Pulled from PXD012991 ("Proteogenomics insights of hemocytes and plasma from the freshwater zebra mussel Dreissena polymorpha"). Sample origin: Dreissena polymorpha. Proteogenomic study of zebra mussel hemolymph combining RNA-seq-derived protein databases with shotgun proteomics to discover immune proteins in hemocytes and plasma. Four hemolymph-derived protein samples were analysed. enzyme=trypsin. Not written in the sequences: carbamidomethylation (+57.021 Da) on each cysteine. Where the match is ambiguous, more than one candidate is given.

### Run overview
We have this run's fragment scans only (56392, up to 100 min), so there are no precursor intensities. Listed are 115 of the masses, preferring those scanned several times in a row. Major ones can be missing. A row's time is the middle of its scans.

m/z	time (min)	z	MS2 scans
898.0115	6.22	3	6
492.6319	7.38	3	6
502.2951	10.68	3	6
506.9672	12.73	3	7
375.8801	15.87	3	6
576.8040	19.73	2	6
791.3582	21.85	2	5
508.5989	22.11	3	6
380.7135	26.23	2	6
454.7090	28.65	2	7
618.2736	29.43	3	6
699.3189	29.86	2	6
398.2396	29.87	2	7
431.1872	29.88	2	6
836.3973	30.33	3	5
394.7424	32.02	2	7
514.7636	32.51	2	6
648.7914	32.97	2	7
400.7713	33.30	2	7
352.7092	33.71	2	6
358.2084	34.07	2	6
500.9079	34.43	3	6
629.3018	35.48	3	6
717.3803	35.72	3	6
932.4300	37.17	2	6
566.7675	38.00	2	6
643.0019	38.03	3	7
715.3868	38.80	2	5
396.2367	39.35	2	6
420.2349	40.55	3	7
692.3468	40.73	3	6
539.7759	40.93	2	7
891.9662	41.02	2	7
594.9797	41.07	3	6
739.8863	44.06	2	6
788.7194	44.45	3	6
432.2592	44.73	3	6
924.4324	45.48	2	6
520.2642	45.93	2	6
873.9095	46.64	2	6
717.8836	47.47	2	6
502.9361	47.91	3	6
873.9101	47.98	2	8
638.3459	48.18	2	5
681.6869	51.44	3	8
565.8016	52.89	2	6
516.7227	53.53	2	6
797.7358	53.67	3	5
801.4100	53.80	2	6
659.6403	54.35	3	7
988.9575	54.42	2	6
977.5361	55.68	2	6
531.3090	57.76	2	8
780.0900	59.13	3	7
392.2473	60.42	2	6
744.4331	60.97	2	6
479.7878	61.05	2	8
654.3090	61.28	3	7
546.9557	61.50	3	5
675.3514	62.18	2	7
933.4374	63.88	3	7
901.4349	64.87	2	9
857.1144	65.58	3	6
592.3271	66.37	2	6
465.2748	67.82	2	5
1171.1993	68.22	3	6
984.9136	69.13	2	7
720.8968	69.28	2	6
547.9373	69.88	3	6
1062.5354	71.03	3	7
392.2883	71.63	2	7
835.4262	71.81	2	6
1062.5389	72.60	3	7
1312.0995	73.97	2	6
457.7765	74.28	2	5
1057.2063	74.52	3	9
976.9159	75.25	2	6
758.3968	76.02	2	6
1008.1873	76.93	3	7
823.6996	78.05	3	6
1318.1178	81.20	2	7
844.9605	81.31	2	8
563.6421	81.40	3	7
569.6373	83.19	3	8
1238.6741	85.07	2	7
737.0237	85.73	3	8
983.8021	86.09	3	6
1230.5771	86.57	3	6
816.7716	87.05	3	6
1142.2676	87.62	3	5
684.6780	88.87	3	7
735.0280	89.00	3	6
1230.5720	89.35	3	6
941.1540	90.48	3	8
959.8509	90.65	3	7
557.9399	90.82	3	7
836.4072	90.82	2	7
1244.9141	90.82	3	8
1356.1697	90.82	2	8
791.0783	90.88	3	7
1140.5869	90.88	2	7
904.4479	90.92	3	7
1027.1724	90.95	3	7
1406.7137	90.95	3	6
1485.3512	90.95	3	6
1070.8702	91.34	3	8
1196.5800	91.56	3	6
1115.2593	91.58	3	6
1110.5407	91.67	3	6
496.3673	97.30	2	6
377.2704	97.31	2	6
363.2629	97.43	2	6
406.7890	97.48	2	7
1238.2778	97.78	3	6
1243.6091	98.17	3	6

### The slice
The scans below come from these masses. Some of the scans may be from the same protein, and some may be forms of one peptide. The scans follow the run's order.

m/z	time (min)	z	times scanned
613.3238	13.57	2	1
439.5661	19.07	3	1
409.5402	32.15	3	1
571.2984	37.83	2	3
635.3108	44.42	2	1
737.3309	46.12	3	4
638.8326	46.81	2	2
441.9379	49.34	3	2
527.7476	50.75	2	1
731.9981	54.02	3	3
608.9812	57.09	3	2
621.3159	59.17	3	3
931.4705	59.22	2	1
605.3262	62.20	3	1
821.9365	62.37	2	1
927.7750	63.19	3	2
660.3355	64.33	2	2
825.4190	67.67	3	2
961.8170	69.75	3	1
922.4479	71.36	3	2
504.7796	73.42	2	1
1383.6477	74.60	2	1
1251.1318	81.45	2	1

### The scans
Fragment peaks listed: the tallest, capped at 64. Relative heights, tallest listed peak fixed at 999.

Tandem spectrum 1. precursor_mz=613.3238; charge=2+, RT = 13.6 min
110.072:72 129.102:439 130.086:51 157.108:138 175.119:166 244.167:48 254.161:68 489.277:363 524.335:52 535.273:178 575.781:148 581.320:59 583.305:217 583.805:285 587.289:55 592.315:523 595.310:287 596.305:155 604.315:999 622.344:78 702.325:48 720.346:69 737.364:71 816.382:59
Candidates: {"RPRPDDGLSGR": "very high"}
Protein: Uncharacterized protein (DPMN_134819, A0A9D4FWC0)
Peak annotations:
y1	175.119
y5	489.277
y8	816.382
y10++	535.273
b2	254.161
b5	622.344
b6	737.364
y1-H2O	157.108
b6-NH3	720.346

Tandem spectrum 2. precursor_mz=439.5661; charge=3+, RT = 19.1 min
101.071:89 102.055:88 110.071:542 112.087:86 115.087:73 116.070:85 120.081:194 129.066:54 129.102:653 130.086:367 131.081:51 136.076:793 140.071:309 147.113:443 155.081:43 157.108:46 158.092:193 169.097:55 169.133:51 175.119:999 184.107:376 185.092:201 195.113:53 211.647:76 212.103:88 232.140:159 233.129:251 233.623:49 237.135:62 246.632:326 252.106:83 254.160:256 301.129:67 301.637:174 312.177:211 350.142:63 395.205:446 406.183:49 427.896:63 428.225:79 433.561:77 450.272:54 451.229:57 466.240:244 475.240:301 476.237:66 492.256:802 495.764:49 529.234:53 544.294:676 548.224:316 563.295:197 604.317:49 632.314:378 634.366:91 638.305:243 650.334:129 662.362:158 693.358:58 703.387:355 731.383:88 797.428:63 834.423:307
Candidates: {"QTPRPVYYHR": "very high"}
Protein: NADH dehydrogenase [ubiquinone] 1 beta subcomplex subunit 10 (DPMN_024035, A0A9D4RBX6)
Peak annotations:
y1	175.119
y2	312.177
y3	475.240
y4	638.305
y6	834.423
y7++	495.764
y8++	544.294
y1-H2O	157.108
y1-NH3	158.092
b2-H2O	212.103
b4-NH3	466.240
b4-H2O++	233.129
b4-NH3++	233.623
b5-NH3	563.295
b6-NH3	662.362
a1	101.071
prec-H2O+++	433.561
internal PR	254.160
internal YH	301.129
imm. H	110.071
imm. R-NH3	112.087
imm. Y	136.076

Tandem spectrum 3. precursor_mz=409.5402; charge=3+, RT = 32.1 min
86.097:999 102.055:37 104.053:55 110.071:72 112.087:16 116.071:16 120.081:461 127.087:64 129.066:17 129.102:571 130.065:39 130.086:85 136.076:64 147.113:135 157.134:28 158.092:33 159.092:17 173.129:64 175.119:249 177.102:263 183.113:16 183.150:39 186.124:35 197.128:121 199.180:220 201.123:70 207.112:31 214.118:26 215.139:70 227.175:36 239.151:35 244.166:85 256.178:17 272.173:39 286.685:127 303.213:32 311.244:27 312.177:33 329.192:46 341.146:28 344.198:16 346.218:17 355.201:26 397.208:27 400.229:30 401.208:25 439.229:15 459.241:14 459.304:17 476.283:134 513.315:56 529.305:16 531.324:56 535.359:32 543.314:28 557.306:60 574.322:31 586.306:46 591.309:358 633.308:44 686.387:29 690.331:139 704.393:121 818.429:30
Candidates: {"GFGFKGSSFHR": "very high"}
Protein: Peptidyl-prolyl cis-trans isomerase (DPMN_034982, A0A9D4RLG6)
Peak annotations:
y1	175.119
y2	312.177
y3	459.241
y5	633.308
y6	690.331
y7	818.429
y1-NH3	158.092
y7-NH3++	401.208
a2	177.102
imm. H	110.071
imm. R-NH3	112.087
imm. F	120.081

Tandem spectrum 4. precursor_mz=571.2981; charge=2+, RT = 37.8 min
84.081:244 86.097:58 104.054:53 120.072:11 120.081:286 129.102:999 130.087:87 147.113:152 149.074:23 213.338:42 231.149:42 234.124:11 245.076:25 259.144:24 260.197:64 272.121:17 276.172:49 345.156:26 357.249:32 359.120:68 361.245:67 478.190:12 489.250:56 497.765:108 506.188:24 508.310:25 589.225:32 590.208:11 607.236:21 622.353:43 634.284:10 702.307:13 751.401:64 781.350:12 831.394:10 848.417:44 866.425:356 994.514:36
Candidates: {"FKDENFTLK": "very high"}
Protein: Peptidyl-prolyl cis-trans isomerase (DPMN_034982, A0A9D4RLG6)
Peak annotations:
y1	147.113
y2	260.197
y3	361.245
y4	508.310
y5	622.353
y6	751.401
y7	866.425
y8	994.514
y8++	497.765
b2	276.172
b5	634.284
b6	781.350
y1-H2O	129.102
y1-NH3	130.087
y7-H2O	848.417
y8-NH3++	489.250
b2-NH3	259.144
internal DE	245.076
internal DEN	359.120
internal DENF	506.188
imm. K-NH3	84.081
imm. L/I	86.097
imm. F	120.081

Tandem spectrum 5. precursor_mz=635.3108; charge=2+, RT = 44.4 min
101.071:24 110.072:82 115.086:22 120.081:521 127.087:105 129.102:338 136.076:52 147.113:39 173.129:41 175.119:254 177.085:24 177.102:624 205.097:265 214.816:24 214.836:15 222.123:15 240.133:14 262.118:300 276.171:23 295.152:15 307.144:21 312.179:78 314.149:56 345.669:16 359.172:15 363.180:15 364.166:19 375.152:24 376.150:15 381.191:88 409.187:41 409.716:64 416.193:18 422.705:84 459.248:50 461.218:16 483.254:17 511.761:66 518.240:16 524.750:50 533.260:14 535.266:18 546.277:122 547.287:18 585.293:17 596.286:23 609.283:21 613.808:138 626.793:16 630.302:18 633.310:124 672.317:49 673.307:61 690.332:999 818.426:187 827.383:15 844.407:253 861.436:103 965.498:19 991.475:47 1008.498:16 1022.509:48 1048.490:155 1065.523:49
Compared with scan 3, this peptide measures about 43.01 Da heavier. Shared peaks include scan 3's y1, y2, y3, y5 and y6. Moved by the same mass: scan 3's y7 to 861.436.
Candidates: {"GFGFK[Carbamyl]GSSFHR": "high"}
Protein: Peptidyl-prolyl cis-trans isomerase (DPMN_034982, A0A9D4RLG6)
Peak annotations:
y1	175.119
y2	312.179
y3	459.248
y4	546.277
y5	633.310
y6	690.332
y6++	345.669
y7	861.436
y8	1008.498
y9	1065.523
y9++	533.260
b2	205.097
b3	262.118
b4	409.187
y2-NH3	295.152
y6-H2O	672.317
y6-NH3	673.307
y7-NH3	844.407
y7-NH3++	422.705
y8-NH3	991.475
y9-NH3	1048.490
y9-NH3++	524.750
a2	177.102
a4	381.191
prec-NH3++	626.793
imm. H	110.072
imm. F	120.081

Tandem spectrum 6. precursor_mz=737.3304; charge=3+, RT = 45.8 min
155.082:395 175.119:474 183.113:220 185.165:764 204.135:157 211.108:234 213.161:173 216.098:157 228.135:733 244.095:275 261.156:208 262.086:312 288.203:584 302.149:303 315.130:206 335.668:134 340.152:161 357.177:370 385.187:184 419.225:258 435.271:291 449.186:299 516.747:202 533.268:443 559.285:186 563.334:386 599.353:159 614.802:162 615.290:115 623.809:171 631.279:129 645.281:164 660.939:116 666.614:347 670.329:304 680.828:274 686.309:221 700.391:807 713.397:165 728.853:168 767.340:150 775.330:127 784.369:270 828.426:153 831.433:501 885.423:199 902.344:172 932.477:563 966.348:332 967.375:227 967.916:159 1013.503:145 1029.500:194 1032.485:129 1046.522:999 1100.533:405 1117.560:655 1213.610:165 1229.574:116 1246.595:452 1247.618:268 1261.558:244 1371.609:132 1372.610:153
Candidates: {"VIPGFM[Oxidation]CQGGDFTNHNGTGGK": "very high"}
Protein: Peptidyl-prolyl cis-trans isomerase (DPMN_034982, A0A9D4RLG6)
Peak annotations:
y2	204.135
y3	261.156
y5	419.225
y6	533.268
y7	670.329
y7++	335.668
y8	784.369
y9	885.423
y10	1032.485
y10++	516.747
y13	1261.558
y13++	631.279
y15++	775.330
y19+++	666.614
b2	213.161
y8-NH3	767.340
y14-H2O	1371.609
y14-H2O++	686.309
a2	185.165
internal GTG	216.098
internal PGF	302.149
internal PGFM[Oxidation]	449.186
y14-H2O 13C	1372.610
Another precursor seems to contribute: LNEANTMHQFLR, charge 2, m/z 737.37; its peaks: y1 175.119, b2 228.135, y2 288.203, b3 357.177, y3 435.271, y4 563.334, y5 700.391, y6 831.433, y7 932.477, y8 1046.522, y9 1117.560, y10 1246.595

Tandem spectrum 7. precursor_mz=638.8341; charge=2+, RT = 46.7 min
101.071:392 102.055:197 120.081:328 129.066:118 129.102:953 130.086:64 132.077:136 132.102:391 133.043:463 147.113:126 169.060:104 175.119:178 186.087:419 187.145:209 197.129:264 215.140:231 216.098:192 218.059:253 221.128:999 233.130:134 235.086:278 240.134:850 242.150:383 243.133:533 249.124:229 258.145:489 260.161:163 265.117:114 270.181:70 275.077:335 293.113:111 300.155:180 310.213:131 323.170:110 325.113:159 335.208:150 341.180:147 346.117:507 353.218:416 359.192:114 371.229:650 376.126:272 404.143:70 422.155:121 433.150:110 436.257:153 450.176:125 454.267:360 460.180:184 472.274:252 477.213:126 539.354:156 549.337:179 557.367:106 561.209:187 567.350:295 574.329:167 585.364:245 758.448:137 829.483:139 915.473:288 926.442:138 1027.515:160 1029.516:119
Candidates: {"EKITITNCGQL": "very high"}
Protein: Peptidyl-prolyl cis-trans isomerase (DPMN_034982, A0A9D4RLG6)
Peak annotations:
y1	132.102
y2	260.161
y4	477.213
b2	258.145
b3	371.229
b4	472.274
b5	585.364
y2-H2O	242.150
y2-NH3	243.133
y3-NH3	300.155
b2-H2O	240.134
b3-H2O	353.218
b4-H2O	454.267
b5-H2O	567.350
a1	102.055
a5	557.367
internal CGQ	346.117
internal TNC	376.126
internal TNCG	433.150
imm. Q	101.071
imm. C(cam)	133.043

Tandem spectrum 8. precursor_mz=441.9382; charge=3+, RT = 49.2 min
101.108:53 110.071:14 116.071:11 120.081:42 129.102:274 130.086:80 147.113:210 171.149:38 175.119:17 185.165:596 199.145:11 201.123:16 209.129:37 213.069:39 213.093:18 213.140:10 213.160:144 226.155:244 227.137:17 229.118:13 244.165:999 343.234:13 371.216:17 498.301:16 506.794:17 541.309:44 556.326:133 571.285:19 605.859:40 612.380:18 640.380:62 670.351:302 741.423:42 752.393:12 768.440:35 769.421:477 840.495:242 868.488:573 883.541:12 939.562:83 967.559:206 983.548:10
Candidates: {"IVVELRGDVVPK": "very high"}
Protein: Peptidyl-prolyl cis-trans isomerase (DPMN_034982, A0A9D4RLG6)
Peak annotations:
y1	147.113
y2	244.165
y3	343.234
y8	883.541
y9++	506.794
y10++	556.326
y11++	605.859
b2	213.160
y1-H2O	129.102
y1-NH3	130.086
y2-H2O	226.155
y2-NH3	227.137
y4-NH3++	213.140
a2	185.165
internal VV-CO	171.149
internal VV	199.145
internal VE-CO	201.123
internal VE	229.118
internal VELR	498.301
imm. K	101.108

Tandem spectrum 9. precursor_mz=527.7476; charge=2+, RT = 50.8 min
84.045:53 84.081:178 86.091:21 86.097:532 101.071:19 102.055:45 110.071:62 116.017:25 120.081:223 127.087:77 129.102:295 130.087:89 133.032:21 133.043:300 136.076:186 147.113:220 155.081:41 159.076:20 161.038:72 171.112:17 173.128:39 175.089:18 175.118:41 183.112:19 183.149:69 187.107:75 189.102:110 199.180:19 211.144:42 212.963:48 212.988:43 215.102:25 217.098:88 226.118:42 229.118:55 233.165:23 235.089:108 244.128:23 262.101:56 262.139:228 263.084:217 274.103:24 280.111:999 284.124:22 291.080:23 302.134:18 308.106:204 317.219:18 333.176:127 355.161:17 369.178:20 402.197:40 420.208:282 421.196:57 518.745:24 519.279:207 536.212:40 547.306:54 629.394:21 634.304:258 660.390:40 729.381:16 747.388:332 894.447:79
Candidates: {"CFLDVSADK": "very high"}
Protein: Peptidyl-prolyl cis-trans isomerase (DPMN_034982, A0A9D4RLG6)
Peak annotations:
y1	147.113
y2	262.139
y3	333.176
y4	420.208
y5	519.279
y6	634.304
y7	747.388
b2	308.106
b4	536.212
y1-H2O	129.102
y1-NH3	130.087
y2-H2O	244.128
y4-H2O	402.197
y7-H2O	729.381
a1	133.043
a2	280.111
prec-H2O++	518.745
internal SA	159.076
internal VS	187.107
internal DV	215.102
internal LD	229.118
internal SAD	274.103
internal DVS-H2O	284.124
internal DVS	302.134
imm. K-NH3	84.081
imm. L/I	86.097
imm. F	120.081

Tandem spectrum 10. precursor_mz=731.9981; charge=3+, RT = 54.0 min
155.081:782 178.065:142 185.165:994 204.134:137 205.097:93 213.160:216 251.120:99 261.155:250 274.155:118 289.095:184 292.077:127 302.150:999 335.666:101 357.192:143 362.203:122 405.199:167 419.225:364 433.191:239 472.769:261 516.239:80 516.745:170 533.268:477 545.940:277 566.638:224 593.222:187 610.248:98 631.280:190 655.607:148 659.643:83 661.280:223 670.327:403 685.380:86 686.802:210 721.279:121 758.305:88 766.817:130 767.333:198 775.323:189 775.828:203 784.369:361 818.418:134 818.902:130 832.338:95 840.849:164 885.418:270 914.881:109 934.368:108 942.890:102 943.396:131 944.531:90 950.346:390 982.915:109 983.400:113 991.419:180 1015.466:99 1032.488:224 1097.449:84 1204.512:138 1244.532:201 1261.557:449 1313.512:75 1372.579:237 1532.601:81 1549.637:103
Against scan 6, the neutral mass is about 16.00 Da lighter. The peaks in common include that scan's y7++, y8, y9, y10, y10++, y13, y13++ and y15++. Moved by the same mass, divided by the ion's charge: scan 6's y19+++ to 661.280.
Candidates: {"VIPGFMCQGGDFTNHNGTGGK": "very high"}
Protein: Peptidyl-prolyl cis-trans isomerase (DPMN_034982, A0A9D4RLG6)
Peak annotations:
y2	204.134
y3	261.155
y4	362.203
y5	419.225
y6	533.268
y7	670.327
y7++	335.666
y8	784.369
y9	885.418
y10	1032.488
y10++	516.745
y13	1261.557
y13++	631.280
y15	1549.637
y15++	775.323
y16++	840.849
y18++	942.890
y19++	991.419
y19+++	661.280
b2	213.160
y6-NH3	516.239
y10-NH3	1015.466
y13-NH3	1244.532
y14-NH3	1372.579
y14-NH3++	686.802
y15-NH3	1532.601
y15-NH3++	766.817
y16-NH3++	832.338
y18-NH3++	934.368
y19-NH3++	982.915
a2	185.165
internal PG	155.081
internal GF	205.097
internal CQ	289.095
internal MC	292.077
internal PGF	302.150
internal PGFM	433.191
internal PGFMC	593.222
internal PGFMCQ	721.279
y15++ 13C	775.828
y18++ 13C	943.396

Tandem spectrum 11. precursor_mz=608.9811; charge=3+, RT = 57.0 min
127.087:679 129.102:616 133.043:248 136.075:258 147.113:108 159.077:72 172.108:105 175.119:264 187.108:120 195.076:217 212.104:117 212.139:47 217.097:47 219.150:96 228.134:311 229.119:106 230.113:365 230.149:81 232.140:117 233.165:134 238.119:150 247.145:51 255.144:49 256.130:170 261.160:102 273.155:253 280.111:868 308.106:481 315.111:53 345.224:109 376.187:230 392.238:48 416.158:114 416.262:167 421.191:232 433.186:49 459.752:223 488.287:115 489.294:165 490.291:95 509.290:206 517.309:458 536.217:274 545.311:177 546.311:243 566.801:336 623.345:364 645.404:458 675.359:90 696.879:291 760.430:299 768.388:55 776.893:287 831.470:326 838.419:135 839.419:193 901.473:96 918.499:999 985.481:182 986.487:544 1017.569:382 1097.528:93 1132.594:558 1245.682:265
Candidates: {"TK[Carbamyl]CFLDVSADKTALGR": "high"}
Protein: Peptidyl-prolyl cis-trans isomerase (DPMN_034982, A0A9D4RLG6)
Peak annotations:
y1	175.119
y2	232.140
y3	345.224
y4	416.262
y5	517.309
y6	645.404
y7	760.430
y8	831.470
y9	918.499
y9++	459.752
y10	1017.569
y10++	509.290
y11	1132.594
y11++	566.801
y12	1245.682
y12++	623.345
y13++	696.879
y14++	776.893
b2	273.155
b3	433.186
b3++	217.097
y9-NH3	901.473
b2-H2O	255.144
b2-NH3	256.130
b3-NH3	416.158
internal SA	159.077
internal VS	187.108
internal KT-H2O	212.139
internal LD	229.119
internal KT	230.149
internal FL-CO	233.165
internal FL	261.160
internal CF-CO	280.111
internal CF	308.106
internal FLD	376.187
internal CFL	421.191
internal CFLD	536.217
imm. C(cam)	133.043

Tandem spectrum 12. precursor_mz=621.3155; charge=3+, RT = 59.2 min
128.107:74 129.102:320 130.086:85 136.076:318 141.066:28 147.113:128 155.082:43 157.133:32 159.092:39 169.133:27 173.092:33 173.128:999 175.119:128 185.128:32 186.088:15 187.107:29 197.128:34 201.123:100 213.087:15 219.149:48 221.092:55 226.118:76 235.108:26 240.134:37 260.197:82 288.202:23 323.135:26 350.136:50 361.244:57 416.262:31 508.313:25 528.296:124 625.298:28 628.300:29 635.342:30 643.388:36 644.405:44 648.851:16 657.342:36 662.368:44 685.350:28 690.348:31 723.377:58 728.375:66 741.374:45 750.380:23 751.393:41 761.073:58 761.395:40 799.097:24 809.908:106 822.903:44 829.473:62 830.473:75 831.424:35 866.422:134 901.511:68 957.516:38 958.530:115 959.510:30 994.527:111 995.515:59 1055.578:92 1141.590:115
Candidates: no confident match

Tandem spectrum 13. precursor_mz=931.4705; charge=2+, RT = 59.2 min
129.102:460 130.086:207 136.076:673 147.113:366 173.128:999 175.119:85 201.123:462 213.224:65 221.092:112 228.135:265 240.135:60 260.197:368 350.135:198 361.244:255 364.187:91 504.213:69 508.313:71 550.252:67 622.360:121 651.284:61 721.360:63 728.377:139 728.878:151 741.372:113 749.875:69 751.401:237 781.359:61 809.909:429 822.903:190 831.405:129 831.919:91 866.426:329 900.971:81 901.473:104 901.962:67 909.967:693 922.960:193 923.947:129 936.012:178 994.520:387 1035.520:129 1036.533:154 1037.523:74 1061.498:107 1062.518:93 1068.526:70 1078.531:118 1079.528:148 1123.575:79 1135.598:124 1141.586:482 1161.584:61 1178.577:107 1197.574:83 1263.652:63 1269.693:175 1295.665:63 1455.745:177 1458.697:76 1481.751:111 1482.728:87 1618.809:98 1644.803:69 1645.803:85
Against scan 4, this peptide measures about 720.34 Da heavier. The peaks in common include scan 4's y1, y2, y3, y4, y5, y6, y7 and y8.
Candidates: {"SIYGEK[Carbamyl]FKDENFTLK": "moderate", "[Carbamyl]-SIYGEKFKDENFTLK": "very low"}
Protein: Peptidyl-prolyl cis-trans isomerase (DPMN_034982, A0A9D4RLG6)
Peak annotations, taking the likeliest candidate:
y1	147.113
y2	260.197
y3	361.244
y4	508.313
y5	622.360
y6	751.401
y7	866.426
y8	994.520
y9	1141.586
y12++	749.875
y13++	831.405
b2	201.123
b3	364.187
b5	550.252
y1-H2O	129.102
y1-NH3	130.086
y9-H2O	1123.575
y10-NH3	1295.665
y12-NH3++	741.372
y13-NH3	1644.803
y13-NH3++	822.903
a2	173.128
prec-NH3++	922.960
internal YG	221.092
internal YGE	350.135
imm. Y	136.076
y13-NH3 13C	1645.803

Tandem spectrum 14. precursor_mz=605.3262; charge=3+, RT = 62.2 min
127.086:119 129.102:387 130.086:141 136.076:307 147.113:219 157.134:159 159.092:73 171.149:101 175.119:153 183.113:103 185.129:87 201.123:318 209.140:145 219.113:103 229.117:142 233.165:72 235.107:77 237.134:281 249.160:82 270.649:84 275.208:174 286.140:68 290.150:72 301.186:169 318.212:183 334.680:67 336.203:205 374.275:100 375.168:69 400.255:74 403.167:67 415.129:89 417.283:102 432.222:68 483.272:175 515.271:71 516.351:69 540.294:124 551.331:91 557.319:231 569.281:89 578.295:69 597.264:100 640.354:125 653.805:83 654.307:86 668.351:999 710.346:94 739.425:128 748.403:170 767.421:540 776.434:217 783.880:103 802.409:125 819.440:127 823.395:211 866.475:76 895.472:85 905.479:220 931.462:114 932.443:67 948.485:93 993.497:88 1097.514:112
Candidates: {"HVVFGQVVEGMDVVK[Carbamyl]K": "high"}
Protein: Peptidyl-prolyl cis-trans isomerase (DPMN_034982, A0A9D4RLG6)
Peak annotations:
y1	147.113
y2	318.212
y3	417.283
y4	516.351
y7	819.440
y8	948.485
b2	237.134
b3	336.203
b4	483.272
b5	540.294
b5++	270.649
b6	668.351
b6++	334.680
b7	767.421
y1-H2O	129.102
y1-NH3	130.086
y2-NH3	301.186
y3-NH3	400.255
y7-NH3	802.409
y8-NH3	931.462
y9-H2O++	515.271
a2	209.140
a6	640.354
a7	739.425
internal VE-CO	201.123
internal VE	229.117
internal VEG	286.140
internal GMDV	403.167
internal VFGQ	432.222

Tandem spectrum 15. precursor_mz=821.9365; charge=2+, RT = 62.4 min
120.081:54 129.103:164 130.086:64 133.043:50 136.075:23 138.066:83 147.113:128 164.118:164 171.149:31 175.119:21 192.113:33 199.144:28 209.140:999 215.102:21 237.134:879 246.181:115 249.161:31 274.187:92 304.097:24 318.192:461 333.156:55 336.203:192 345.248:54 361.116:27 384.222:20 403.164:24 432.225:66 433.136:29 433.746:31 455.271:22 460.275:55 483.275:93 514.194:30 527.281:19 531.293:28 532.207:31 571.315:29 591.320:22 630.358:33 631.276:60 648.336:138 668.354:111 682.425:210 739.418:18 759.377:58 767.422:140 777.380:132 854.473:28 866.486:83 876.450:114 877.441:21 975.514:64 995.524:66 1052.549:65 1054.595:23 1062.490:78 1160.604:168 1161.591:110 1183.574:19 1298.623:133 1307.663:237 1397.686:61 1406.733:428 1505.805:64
Compared with scan 14, this peptide measures about 171.10 Da lighter. The peaks in common include that scan's b2, b3, b4, b6, b7 and y1. Shifted by that mass: that scan's y3 to 246.181 (y2 here), y4 to 345.248 (y3 here), y7 to 648.336 (y6 here), y8 to 777.380 (y7 here).
Candidates: {"HVVFGQVVEGMDVVK": "very high"}
Protein: Peptidyl-prolyl cis-trans isomerase (DPMN_034982, A0A9D4RLG6)
Peak annotations:
y1	147.113
y2	246.181
y3	345.248
y4	460.275
y5	591.320
y6	648.336
y7	777.380
y8	876.450
y9	975.514
y11	1160.604
y12	1307.663
y13	1406.733
y14	1505.805
b2	237.134
b3	336.203
b4	483.275
b6	668.354
b7	767.422
b8	866.486
b8++	433.746
b9	995.524
b10	1052.549
b12	1298.623
b13	1397.686
y1-H2O	129.103
y1-NH3	130.086
y7-H2O	759.377
b3-H2O	318.192
a2	209.140
internal VV-CO	171.149
internal VV	199.144
internal DV	215.102
internal GMD	304.097
internal FGQ	333.156
internal GQVV	384.222
internal GMDV	403.164
internal VFGQ	432.225
internal EGMD	433.136
imm. F	120.081

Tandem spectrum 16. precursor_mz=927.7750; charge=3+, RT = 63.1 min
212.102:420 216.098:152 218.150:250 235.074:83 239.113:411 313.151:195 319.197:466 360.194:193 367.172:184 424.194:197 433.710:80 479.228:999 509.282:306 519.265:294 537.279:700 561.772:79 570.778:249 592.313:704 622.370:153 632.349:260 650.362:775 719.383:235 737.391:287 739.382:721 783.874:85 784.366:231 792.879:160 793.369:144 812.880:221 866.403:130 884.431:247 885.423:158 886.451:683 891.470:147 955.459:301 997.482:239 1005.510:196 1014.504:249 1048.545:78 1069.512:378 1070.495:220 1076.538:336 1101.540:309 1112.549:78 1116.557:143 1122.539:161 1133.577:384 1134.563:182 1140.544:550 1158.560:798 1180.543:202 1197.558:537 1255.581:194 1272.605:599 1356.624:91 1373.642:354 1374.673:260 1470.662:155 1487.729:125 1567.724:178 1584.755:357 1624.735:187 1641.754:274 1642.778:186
Candidates: {"HTGAGILSM[Oxidation]ANAGPNTNGSQFFLCTAK": "very high"}
Protein: Peptidyl-prolyl cis-trans isomerase (DPMN_034982, A0A9D4RLG6)
Peak annotations:
y2	218.150
y3	319.197
y4	479.228
y5	592.313
y6	739.382
y7	886.451
y8	1014.504
y9	1101.540
y10	1158.560
y11	1272.605
y12	1373.642
y14	1584.755
y14++	792.879
y15	1641.754
b2	239.113
b4	367.172
b5	424.194
b6	537.279
b7	650.362
b8	737.391
b9	884.431
b10	955.459
b11	1069.512
b12	1140.544
b12++	570.778
b13	1197.558
y8-NH3	997.482
y11-NH3	1255.581
y12-NH3	1356.624
y13-NH3	1470.662
y14-NH3	1567.724
y14-H2O++	783.874
y14-NH3++	784.366
y15-NH3	1624.735
y15-NH3++	812.880
b6-H2O	519.265
b7-H2O	632.349
b8-H2O	719.383
b8-H2O++	360.194
b9-H2O++	433.710
b10-CH4SO	891.470
b11-CH4SO	1005.510
b12-H2O	1122.539
b12-H2O++	561.772
b13-CH4SO	1133.577
b13-NH3	1180.543
a6	509.282
a7	622.370
a12	1112.549
internal PN	212.102
internal NT	216.098
internal SM[Oxidation]	235.074
internal PNT	313.151

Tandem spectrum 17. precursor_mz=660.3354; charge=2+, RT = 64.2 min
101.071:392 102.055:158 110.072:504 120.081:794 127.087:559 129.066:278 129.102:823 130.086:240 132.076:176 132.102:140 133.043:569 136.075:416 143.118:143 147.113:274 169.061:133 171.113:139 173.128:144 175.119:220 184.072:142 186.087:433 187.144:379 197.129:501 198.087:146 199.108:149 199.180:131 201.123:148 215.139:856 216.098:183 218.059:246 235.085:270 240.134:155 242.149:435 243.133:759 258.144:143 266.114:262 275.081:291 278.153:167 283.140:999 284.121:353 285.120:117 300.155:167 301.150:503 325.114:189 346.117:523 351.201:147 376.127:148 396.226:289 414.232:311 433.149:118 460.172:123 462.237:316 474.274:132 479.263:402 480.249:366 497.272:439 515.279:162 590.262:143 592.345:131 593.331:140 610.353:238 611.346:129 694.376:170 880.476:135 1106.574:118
Candidates: {"EK[Carbamyl]ITITNCGQL": "very low", "[Carbamyl]-EKITITNCGQL": "very low"}
Protein: Peptidyl-prolyl cis-trans isomerase (DPMN_034982, A0A9D4RLG6), if the peptide is right
Peak annotations, taking the likeliest candidate:
y1	132.102
b2	301.150
b3	414.232
b4	515.279
y2-H2O	242.149
y2-NH3	243.133
y3-NH3	300.155
b2-H2O	283.140
b2-NH3	284.121
b3-H2O	396.226
b4-H2O	497.272
b5-H2O	610.353
b5-NH3	611.346
a1	102.055
internal CGQ	346.117
internal TNC	376.127
internal TNCG	433.149
imm. Q	101.071
imm. C(cam)	133.043

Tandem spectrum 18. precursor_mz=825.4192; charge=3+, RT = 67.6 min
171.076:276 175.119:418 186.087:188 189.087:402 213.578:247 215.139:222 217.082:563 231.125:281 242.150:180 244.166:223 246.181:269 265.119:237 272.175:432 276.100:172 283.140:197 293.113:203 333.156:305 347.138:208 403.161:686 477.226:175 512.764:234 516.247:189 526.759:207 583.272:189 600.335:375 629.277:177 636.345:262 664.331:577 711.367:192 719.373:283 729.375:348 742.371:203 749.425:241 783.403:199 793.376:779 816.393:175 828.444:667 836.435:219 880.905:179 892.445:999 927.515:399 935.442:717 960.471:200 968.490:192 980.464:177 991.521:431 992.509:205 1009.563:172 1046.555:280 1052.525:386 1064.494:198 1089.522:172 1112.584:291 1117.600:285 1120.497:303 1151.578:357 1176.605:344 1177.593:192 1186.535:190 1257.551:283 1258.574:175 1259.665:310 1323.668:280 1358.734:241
Candidates: {"TDWLDGKHVVFGQVVEGM[Oxidation]DVVK": "very high"}
Protein: Peptidyl-prolyl cis-trans isomerase (DPMN_034982, A0A9D4RLG6)
Peak annotations:
y2	246.181
y6	664.331
y7	793.376
y8	892.445
y9	991.521
y11	1176.605
y12	1323.668
b2	217.082
b3	403.161
b4	516.247
b7	816.393
b8++	477.226
b9	1052.525
b9++	526.759
b10	1151.578
b13++	742.371
y6-CH4SO	600.335
y7-CH4SO	729.375
y8-CH4SO	828.444
y9-CH4SO	927.515
y12-CH4SO	1259.665
y13-CH4SO	1358.734
b8-H2O	935.442
b14-NH3++	783.403
a2	189.087
internal GQ	186.087
internal FGQ	333.156

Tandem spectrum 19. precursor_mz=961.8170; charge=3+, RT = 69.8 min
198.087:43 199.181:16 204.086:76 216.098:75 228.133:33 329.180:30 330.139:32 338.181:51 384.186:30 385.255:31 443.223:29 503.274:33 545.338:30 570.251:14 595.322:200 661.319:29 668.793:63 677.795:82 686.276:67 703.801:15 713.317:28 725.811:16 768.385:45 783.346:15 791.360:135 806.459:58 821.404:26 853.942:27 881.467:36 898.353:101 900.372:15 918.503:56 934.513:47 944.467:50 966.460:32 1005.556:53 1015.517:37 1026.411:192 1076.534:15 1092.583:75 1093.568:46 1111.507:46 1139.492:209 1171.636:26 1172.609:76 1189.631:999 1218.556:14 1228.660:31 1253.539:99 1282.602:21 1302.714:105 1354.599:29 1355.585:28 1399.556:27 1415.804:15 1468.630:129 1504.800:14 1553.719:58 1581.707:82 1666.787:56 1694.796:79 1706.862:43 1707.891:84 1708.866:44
Candidates: {"[Acetyl]-AADDDRPDQINTNLLPSAQFNKLER": "very high"}
Protein: NADH dehydrogenase [ubiquinone] 1 beta subcomplex subunit 10 (DPMN_024035, A0A9D4RBX6)
Peak annotations:
y4	545.338
y6	806.459
y7	934.513
y8	1005.556
y8++	503.274
y9	1092.583
y10	1189.631
y10++	595.322
y11	1302.714
y12	1415.804
b6	686.276
b8	898.353
b9	1026.411
b10	1139.492
b10++	570.251
b11	1253.539
b12	1354.599
b12++	677.795
b13	1468.630
b14	1581.707
b14++	791.360
b15	1694.796
y10-H2O	1171.636
y10-NH3	1172.609
b12-H2O++	668.793
b13-H2O++	725.811
b18-H2O++	966.460
a10	1111.507
a14	1553.719
internal NT-H2O	198.087
internal NT	216.098
internal IN	228.133
internal INT	329.180
internal NTN	330.139
internal PSAQ	384.186
internal INTN	443.223

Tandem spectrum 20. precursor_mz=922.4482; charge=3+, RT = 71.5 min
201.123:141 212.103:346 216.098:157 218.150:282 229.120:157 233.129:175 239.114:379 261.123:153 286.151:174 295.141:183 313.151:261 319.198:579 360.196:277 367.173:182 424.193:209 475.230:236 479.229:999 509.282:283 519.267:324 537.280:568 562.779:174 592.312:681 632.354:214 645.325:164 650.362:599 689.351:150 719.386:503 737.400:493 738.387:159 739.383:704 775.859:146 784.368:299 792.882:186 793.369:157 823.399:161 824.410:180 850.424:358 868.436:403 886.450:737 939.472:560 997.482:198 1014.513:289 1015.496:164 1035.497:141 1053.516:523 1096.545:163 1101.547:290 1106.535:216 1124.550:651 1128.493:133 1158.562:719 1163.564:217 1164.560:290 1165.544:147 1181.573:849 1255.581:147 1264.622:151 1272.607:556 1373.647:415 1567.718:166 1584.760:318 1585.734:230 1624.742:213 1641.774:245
Relative to scan 16, the neutral mass is about 15.98 Da lighter. The peaks in common include scan 16's y8, y9, y10, y11, y12, y14, y14++ and y15. Shifted by that mass, divided by the ion's charge: that scan's b9 to 868.436, b10 to 939.472, b11 to 1053.516, b12 to 1124.550, b12++ to 562.779.
Candidates: {"HTGAGILSMANAGPNTNGSQFFLCTAK": "high"}
Protein: Peptidyl-prolyl cis-trans isomerase (DPMN_034982, A0A9D4RLG6)
Peak annotations:
y2	218.150
y3	319.198
y4	479.229
y5	592.312
y6	739.383
y7	886.450
y8	1014.513
y9	1101.547
y10	1158.562
y11	1272.607
y12	1373.647
y14	1584.760
y14++	792.882
y15	1641.774
b2	239.114
b4	367.173
b5	424.193
b6	537.280
b7	650.362
b8	737.400
b9	868.436
b10	939.472
b11	1053.516
b12	1124.550
b12++	562.779
b13	1181.573
y2-NH3	201.123
y8-NH3	997.482
y11-NH3	1255.581
y14-NH3	1567.718
y14-NH3++	784.368
y15-NH3	1624.742
b6-H2O	519.267
b7-H2O	632.354
b8-H2O	719.386
b8-H2O++	360.196
b9-H2O	850.424
b11-H2O	1035.497
b12-H2O	1106.535
b13-H2O	1163.564
a6	509.282
internal PN	212.103
internal NT	216.098
internal PNT-H2O	295.141
internal PNT	313.151
b13-H2O 13C	1164.560

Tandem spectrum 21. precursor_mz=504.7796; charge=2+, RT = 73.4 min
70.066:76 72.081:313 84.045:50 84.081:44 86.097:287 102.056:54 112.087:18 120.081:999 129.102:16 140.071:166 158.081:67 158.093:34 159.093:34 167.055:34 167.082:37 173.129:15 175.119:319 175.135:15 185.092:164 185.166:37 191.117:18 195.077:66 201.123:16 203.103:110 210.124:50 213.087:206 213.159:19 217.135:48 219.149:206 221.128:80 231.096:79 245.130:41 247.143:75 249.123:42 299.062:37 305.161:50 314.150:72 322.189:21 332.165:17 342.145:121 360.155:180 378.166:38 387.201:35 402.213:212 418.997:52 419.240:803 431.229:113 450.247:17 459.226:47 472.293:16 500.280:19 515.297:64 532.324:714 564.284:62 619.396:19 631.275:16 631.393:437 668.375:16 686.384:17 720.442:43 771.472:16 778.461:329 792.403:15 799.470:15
Candidates: {"ETFVLPFR": "very high"}
Protein: NADH dehydrogenase [ubiquinone] 1 beta subcomplex subunit 10 (DPMN_024035, A0A9D4RBX6)
Peak annotations:
y1	175.119
y2	322.189
y3	419.240
y4	532.324
y5	631.393
y6	778.461
b2	231.096
b3	378.166
y1-NH3	158.093
y2-NH3	305.161
y3-NH3	402.213
y4-NH3	515.297
b2-H2O	213.087
b3-H2O	360.155
b4-H2O	459.226
a1	102.056
a2	203.103
internal VL-CO	185.166
internal VL	213.159
internal PF-CO	217.135
internal FV-CO	219.149
internal TF-CO	221.128
internal PF	245.130
internal FV	247.143
internal TF	249.123
imm. P	70.066
imm. V	72.081
imm. E-H2O	84.045
imm. L/I	86.097
imm. R-NH3	112.087
imm. F	120.081

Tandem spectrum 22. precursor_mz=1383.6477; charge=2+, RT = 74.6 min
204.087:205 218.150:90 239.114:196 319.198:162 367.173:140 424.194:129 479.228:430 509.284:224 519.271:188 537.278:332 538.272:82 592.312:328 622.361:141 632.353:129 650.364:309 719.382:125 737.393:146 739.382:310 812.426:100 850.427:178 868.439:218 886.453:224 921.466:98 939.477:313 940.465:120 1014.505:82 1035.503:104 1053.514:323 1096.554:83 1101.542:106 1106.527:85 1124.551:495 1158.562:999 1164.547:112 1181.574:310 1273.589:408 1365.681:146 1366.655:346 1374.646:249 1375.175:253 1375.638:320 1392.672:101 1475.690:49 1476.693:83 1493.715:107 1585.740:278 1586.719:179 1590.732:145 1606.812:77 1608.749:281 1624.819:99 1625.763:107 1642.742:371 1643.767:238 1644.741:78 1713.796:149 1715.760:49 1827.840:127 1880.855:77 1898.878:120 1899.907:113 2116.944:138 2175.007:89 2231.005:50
Relative to scan 20, the neutral mass is about 0.96 Da heavier. Recurring here: scan 20's y3, y4, y5, y6, y7, y8, y9 and y10. Moved by the same mass: that scan's y11 to 1273.589, y14 to 1585.740, y15 to 1642.742.
Candidates: {"HTGAGILSMANAGPNTN[Deamidated]GSQFFLCTAK": "very high"}
Protein: Peptidyl-prolyl cis-trans isomerase (DPMN_034982, A0A9D4RLG6)
Peak annotations:
y2	218.150
y3	319.198
y4	479.228
y5	592.312
y6	739.382
y7	886.453
y8	1014.505
y9	1101.542
y10	1158.562
y11	1273.589
y12	1374.646
y14	1585.740
y15	1642.742
y16	1713.796
y17	1827.840
y18	1898.878
y20	2116.944
b2	239.114
b4	367.173
b5	424.194
b6	537.278
b7	650.364
b8	737.393
b9	868.439
b10	939.477
b11	1053.514
b12	1124.551
b13	1181.574
b15	1392.672
b16	1493.715
b17	1608.749
b20	1880.855
b22	2175.007
b6-H2O	519.271
b7-H2O	632.353
b8-H2O	719.382
b9-H2O	850.427
b10-H2O	921.466
b11-H2O	1035.503
b13-NH3	1164.547
b15-NH3	1375.638
b16-NH3	1476.693
b17-H2O	1590.732
a6	509.284
a12	1096.554

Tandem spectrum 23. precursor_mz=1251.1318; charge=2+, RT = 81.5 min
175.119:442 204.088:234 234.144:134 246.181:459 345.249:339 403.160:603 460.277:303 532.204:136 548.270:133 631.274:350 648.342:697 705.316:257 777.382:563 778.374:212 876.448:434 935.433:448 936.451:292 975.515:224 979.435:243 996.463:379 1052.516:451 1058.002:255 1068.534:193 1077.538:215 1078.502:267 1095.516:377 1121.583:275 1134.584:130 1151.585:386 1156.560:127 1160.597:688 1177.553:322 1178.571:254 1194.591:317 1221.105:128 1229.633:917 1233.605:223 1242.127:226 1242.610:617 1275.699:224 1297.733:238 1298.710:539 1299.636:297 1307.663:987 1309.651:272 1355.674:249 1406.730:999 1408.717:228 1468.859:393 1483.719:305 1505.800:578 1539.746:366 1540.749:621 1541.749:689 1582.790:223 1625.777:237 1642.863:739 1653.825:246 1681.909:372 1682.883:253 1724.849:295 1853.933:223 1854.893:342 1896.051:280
Compared with scan 15, the neutral mass is about 858.39 Da heavier. Recurring here: that scan's y6, y7, y8, y9, y11, y12, y13 and y14. Moved by the same mass: that scan's b2 to 1095.516 (b9 here), b3 to 1194.591 (b10 here), b9 to 1853.933 (b16 here).
Candidates: {"TDWLDGK[Carbamyl]HVVFGQVVEGMDVVK": "high"}
Protein: Peptidyl-prolyl cis-trans isomerase (DPMN_034982, A0A9D4RLG6)
Peak annotations:
y2	246.181
y3	345.249
y4	460.277
y6	648.342
y7	777.382
y8	876.448
y9	975.515
y11	1160.597
y12	1307.663
y13	1406.730
y14	1505.800
y15	1642.863
b3	403.160
b5	631.274
b8	996.463
b9	1095.516
b10	1194.591
b16	1853.933
y20-NH3++	1134.584
b8-NH3	979.435
b9-NH3	1078.502
b10-NH3	1177.553
prec-H2O++	1242.127
prec-NH3++	1242.610

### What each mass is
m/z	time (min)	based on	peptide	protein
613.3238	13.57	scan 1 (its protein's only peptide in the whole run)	RPRPDDGLSGR	Uncharacterized protein (A0A9D4FWC0) (rests on one peptide)
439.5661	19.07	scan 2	QTPRPVYYHR	NADH dehydrogenase [ubiquinone] 1 beta subcomplex subunit 10 (A0A9D4RBX6)
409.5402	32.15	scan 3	GFGFKGSSFHR	Peptidyl-prolyl cis-trans isomerase (A0A9D4RLG6)
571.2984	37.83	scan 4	FKDENFTLK	Peptidyl-prolyl cis-trans isomerase (A0A9D4RLG6)
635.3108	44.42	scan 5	GFGFK[Carbamyl]GSSFHR	Peptidyl-prolyl cis-trans isomerase (A0A9D4RLG6)
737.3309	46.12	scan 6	VIPGFM[Oxidation]CQGGDFTNHNGTGGK	Peptidyl-prolyl cis-trans isomerase (A0A9D4RLG6)
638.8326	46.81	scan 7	EKITITNCGQL	Peptidyl-prolyl cis-trans isomerase (A0A9D4RLG6)
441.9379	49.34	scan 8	IVVELRGDVVPK	Peptidyl-prolyl cis-trans isomerase (A0A9D4RLG6)
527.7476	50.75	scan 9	CFLDVSADK	Peptidyl-prolyl cis-trans isomerase (A0A9D4RLG6)
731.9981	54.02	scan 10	VIPGFMCQGGDFTNHNGTGGK	Peptidyl-prolyl cis-trans isomerase (A0A9D4RLG6)
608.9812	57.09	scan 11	TK[Carbamyl]CFLDVSADKTALGR	Peptidyl-prolyl cis-trans isomerase (A0A9D4RLG6)
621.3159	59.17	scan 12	no label	-
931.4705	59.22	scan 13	SIYGEK[Carbamyl]FKDENFTLK (site uncertain)	Peptidyl-prolyl cis-trans isomerase (A0A9D4RLG6)
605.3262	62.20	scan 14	HVVFGQVVEGMDVVK[Carbamyl]K	Peptidyl-prolyl cis-trans isomerase (A0A9D4RLG6)
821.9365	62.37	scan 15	HVVFGQVVEGMDVVK	Peptidyl-prolyl cis-trans isomerase (A0A9D4RLG6)
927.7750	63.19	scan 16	HTGAGILSM[Oxidation]ANAGPNTNGSQFFLCTAK	Peptidyl-prolyl cis-trans isomerase (A0A9D4RLG6)
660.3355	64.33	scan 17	EK[Carbamyl]ITITNCGQL (only a guess)	Peptidyl-prolyl cis-trans isomerase (A0A9D4RLG6), if the peptide is right
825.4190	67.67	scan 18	TDWLDGKHVVFGQVVEGM[Oxidation]DVVK	Peptidyl-prolyl cis-trans isomerase (A0A9D4RLG6)
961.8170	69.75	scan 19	[Acetyl]-AADDDRPDQINTNLLPSAQFNKLER	NADH dehydrogenase [ubiquinone] 1 beta subcomplex subunit 10 (A0A9D4RBX6)
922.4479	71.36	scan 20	HTGAGILSMANAGPNTNGSQFFLCTAK	Peptidyl-prolyl cis-trans isomerase (A0A9D4RLG6)
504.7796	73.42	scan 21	ETFVLPFR	NADH dehydrogenase [ubiquinone] 1 beta subcomplex subunit 10 (A0A9D4RBX6)
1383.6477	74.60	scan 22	HTGAGILSMANAGPNTN[Deamidated]GSQFFLCTAK	Peptidyl-prolyl cis-trans isomerase (A0A9D4RLG6)
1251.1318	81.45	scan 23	TDWLDGK[Carbamyl]HVVFGQVVEGMDVVK	Peptidyl-prolyl cis-trans isomerase (A0A9D4RLG6)

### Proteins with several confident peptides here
- Scans 2, 19 and 21: 3 peptides of NADH dehydrogenase [ubiquinone] 1 beta subcomplex subunit 10 (DPMN_024035, A0A9D4RBX6). These scans cover residues 2-26 and 33-50 of its 165 residues.
- Scans 3, 4, 5, 6, 7, 8, 9, 10, 11, 13, 14, 15, 16, 18, 20, 22 and 23: 12 peptides of Peptidyl-prolyl cis-trans isomerase (DPMN_034982, A0A9D4RLG6). These scans cover residues 4-31, 45-141 and 154-164 of its 164 residues. Scan 17 may belong here too.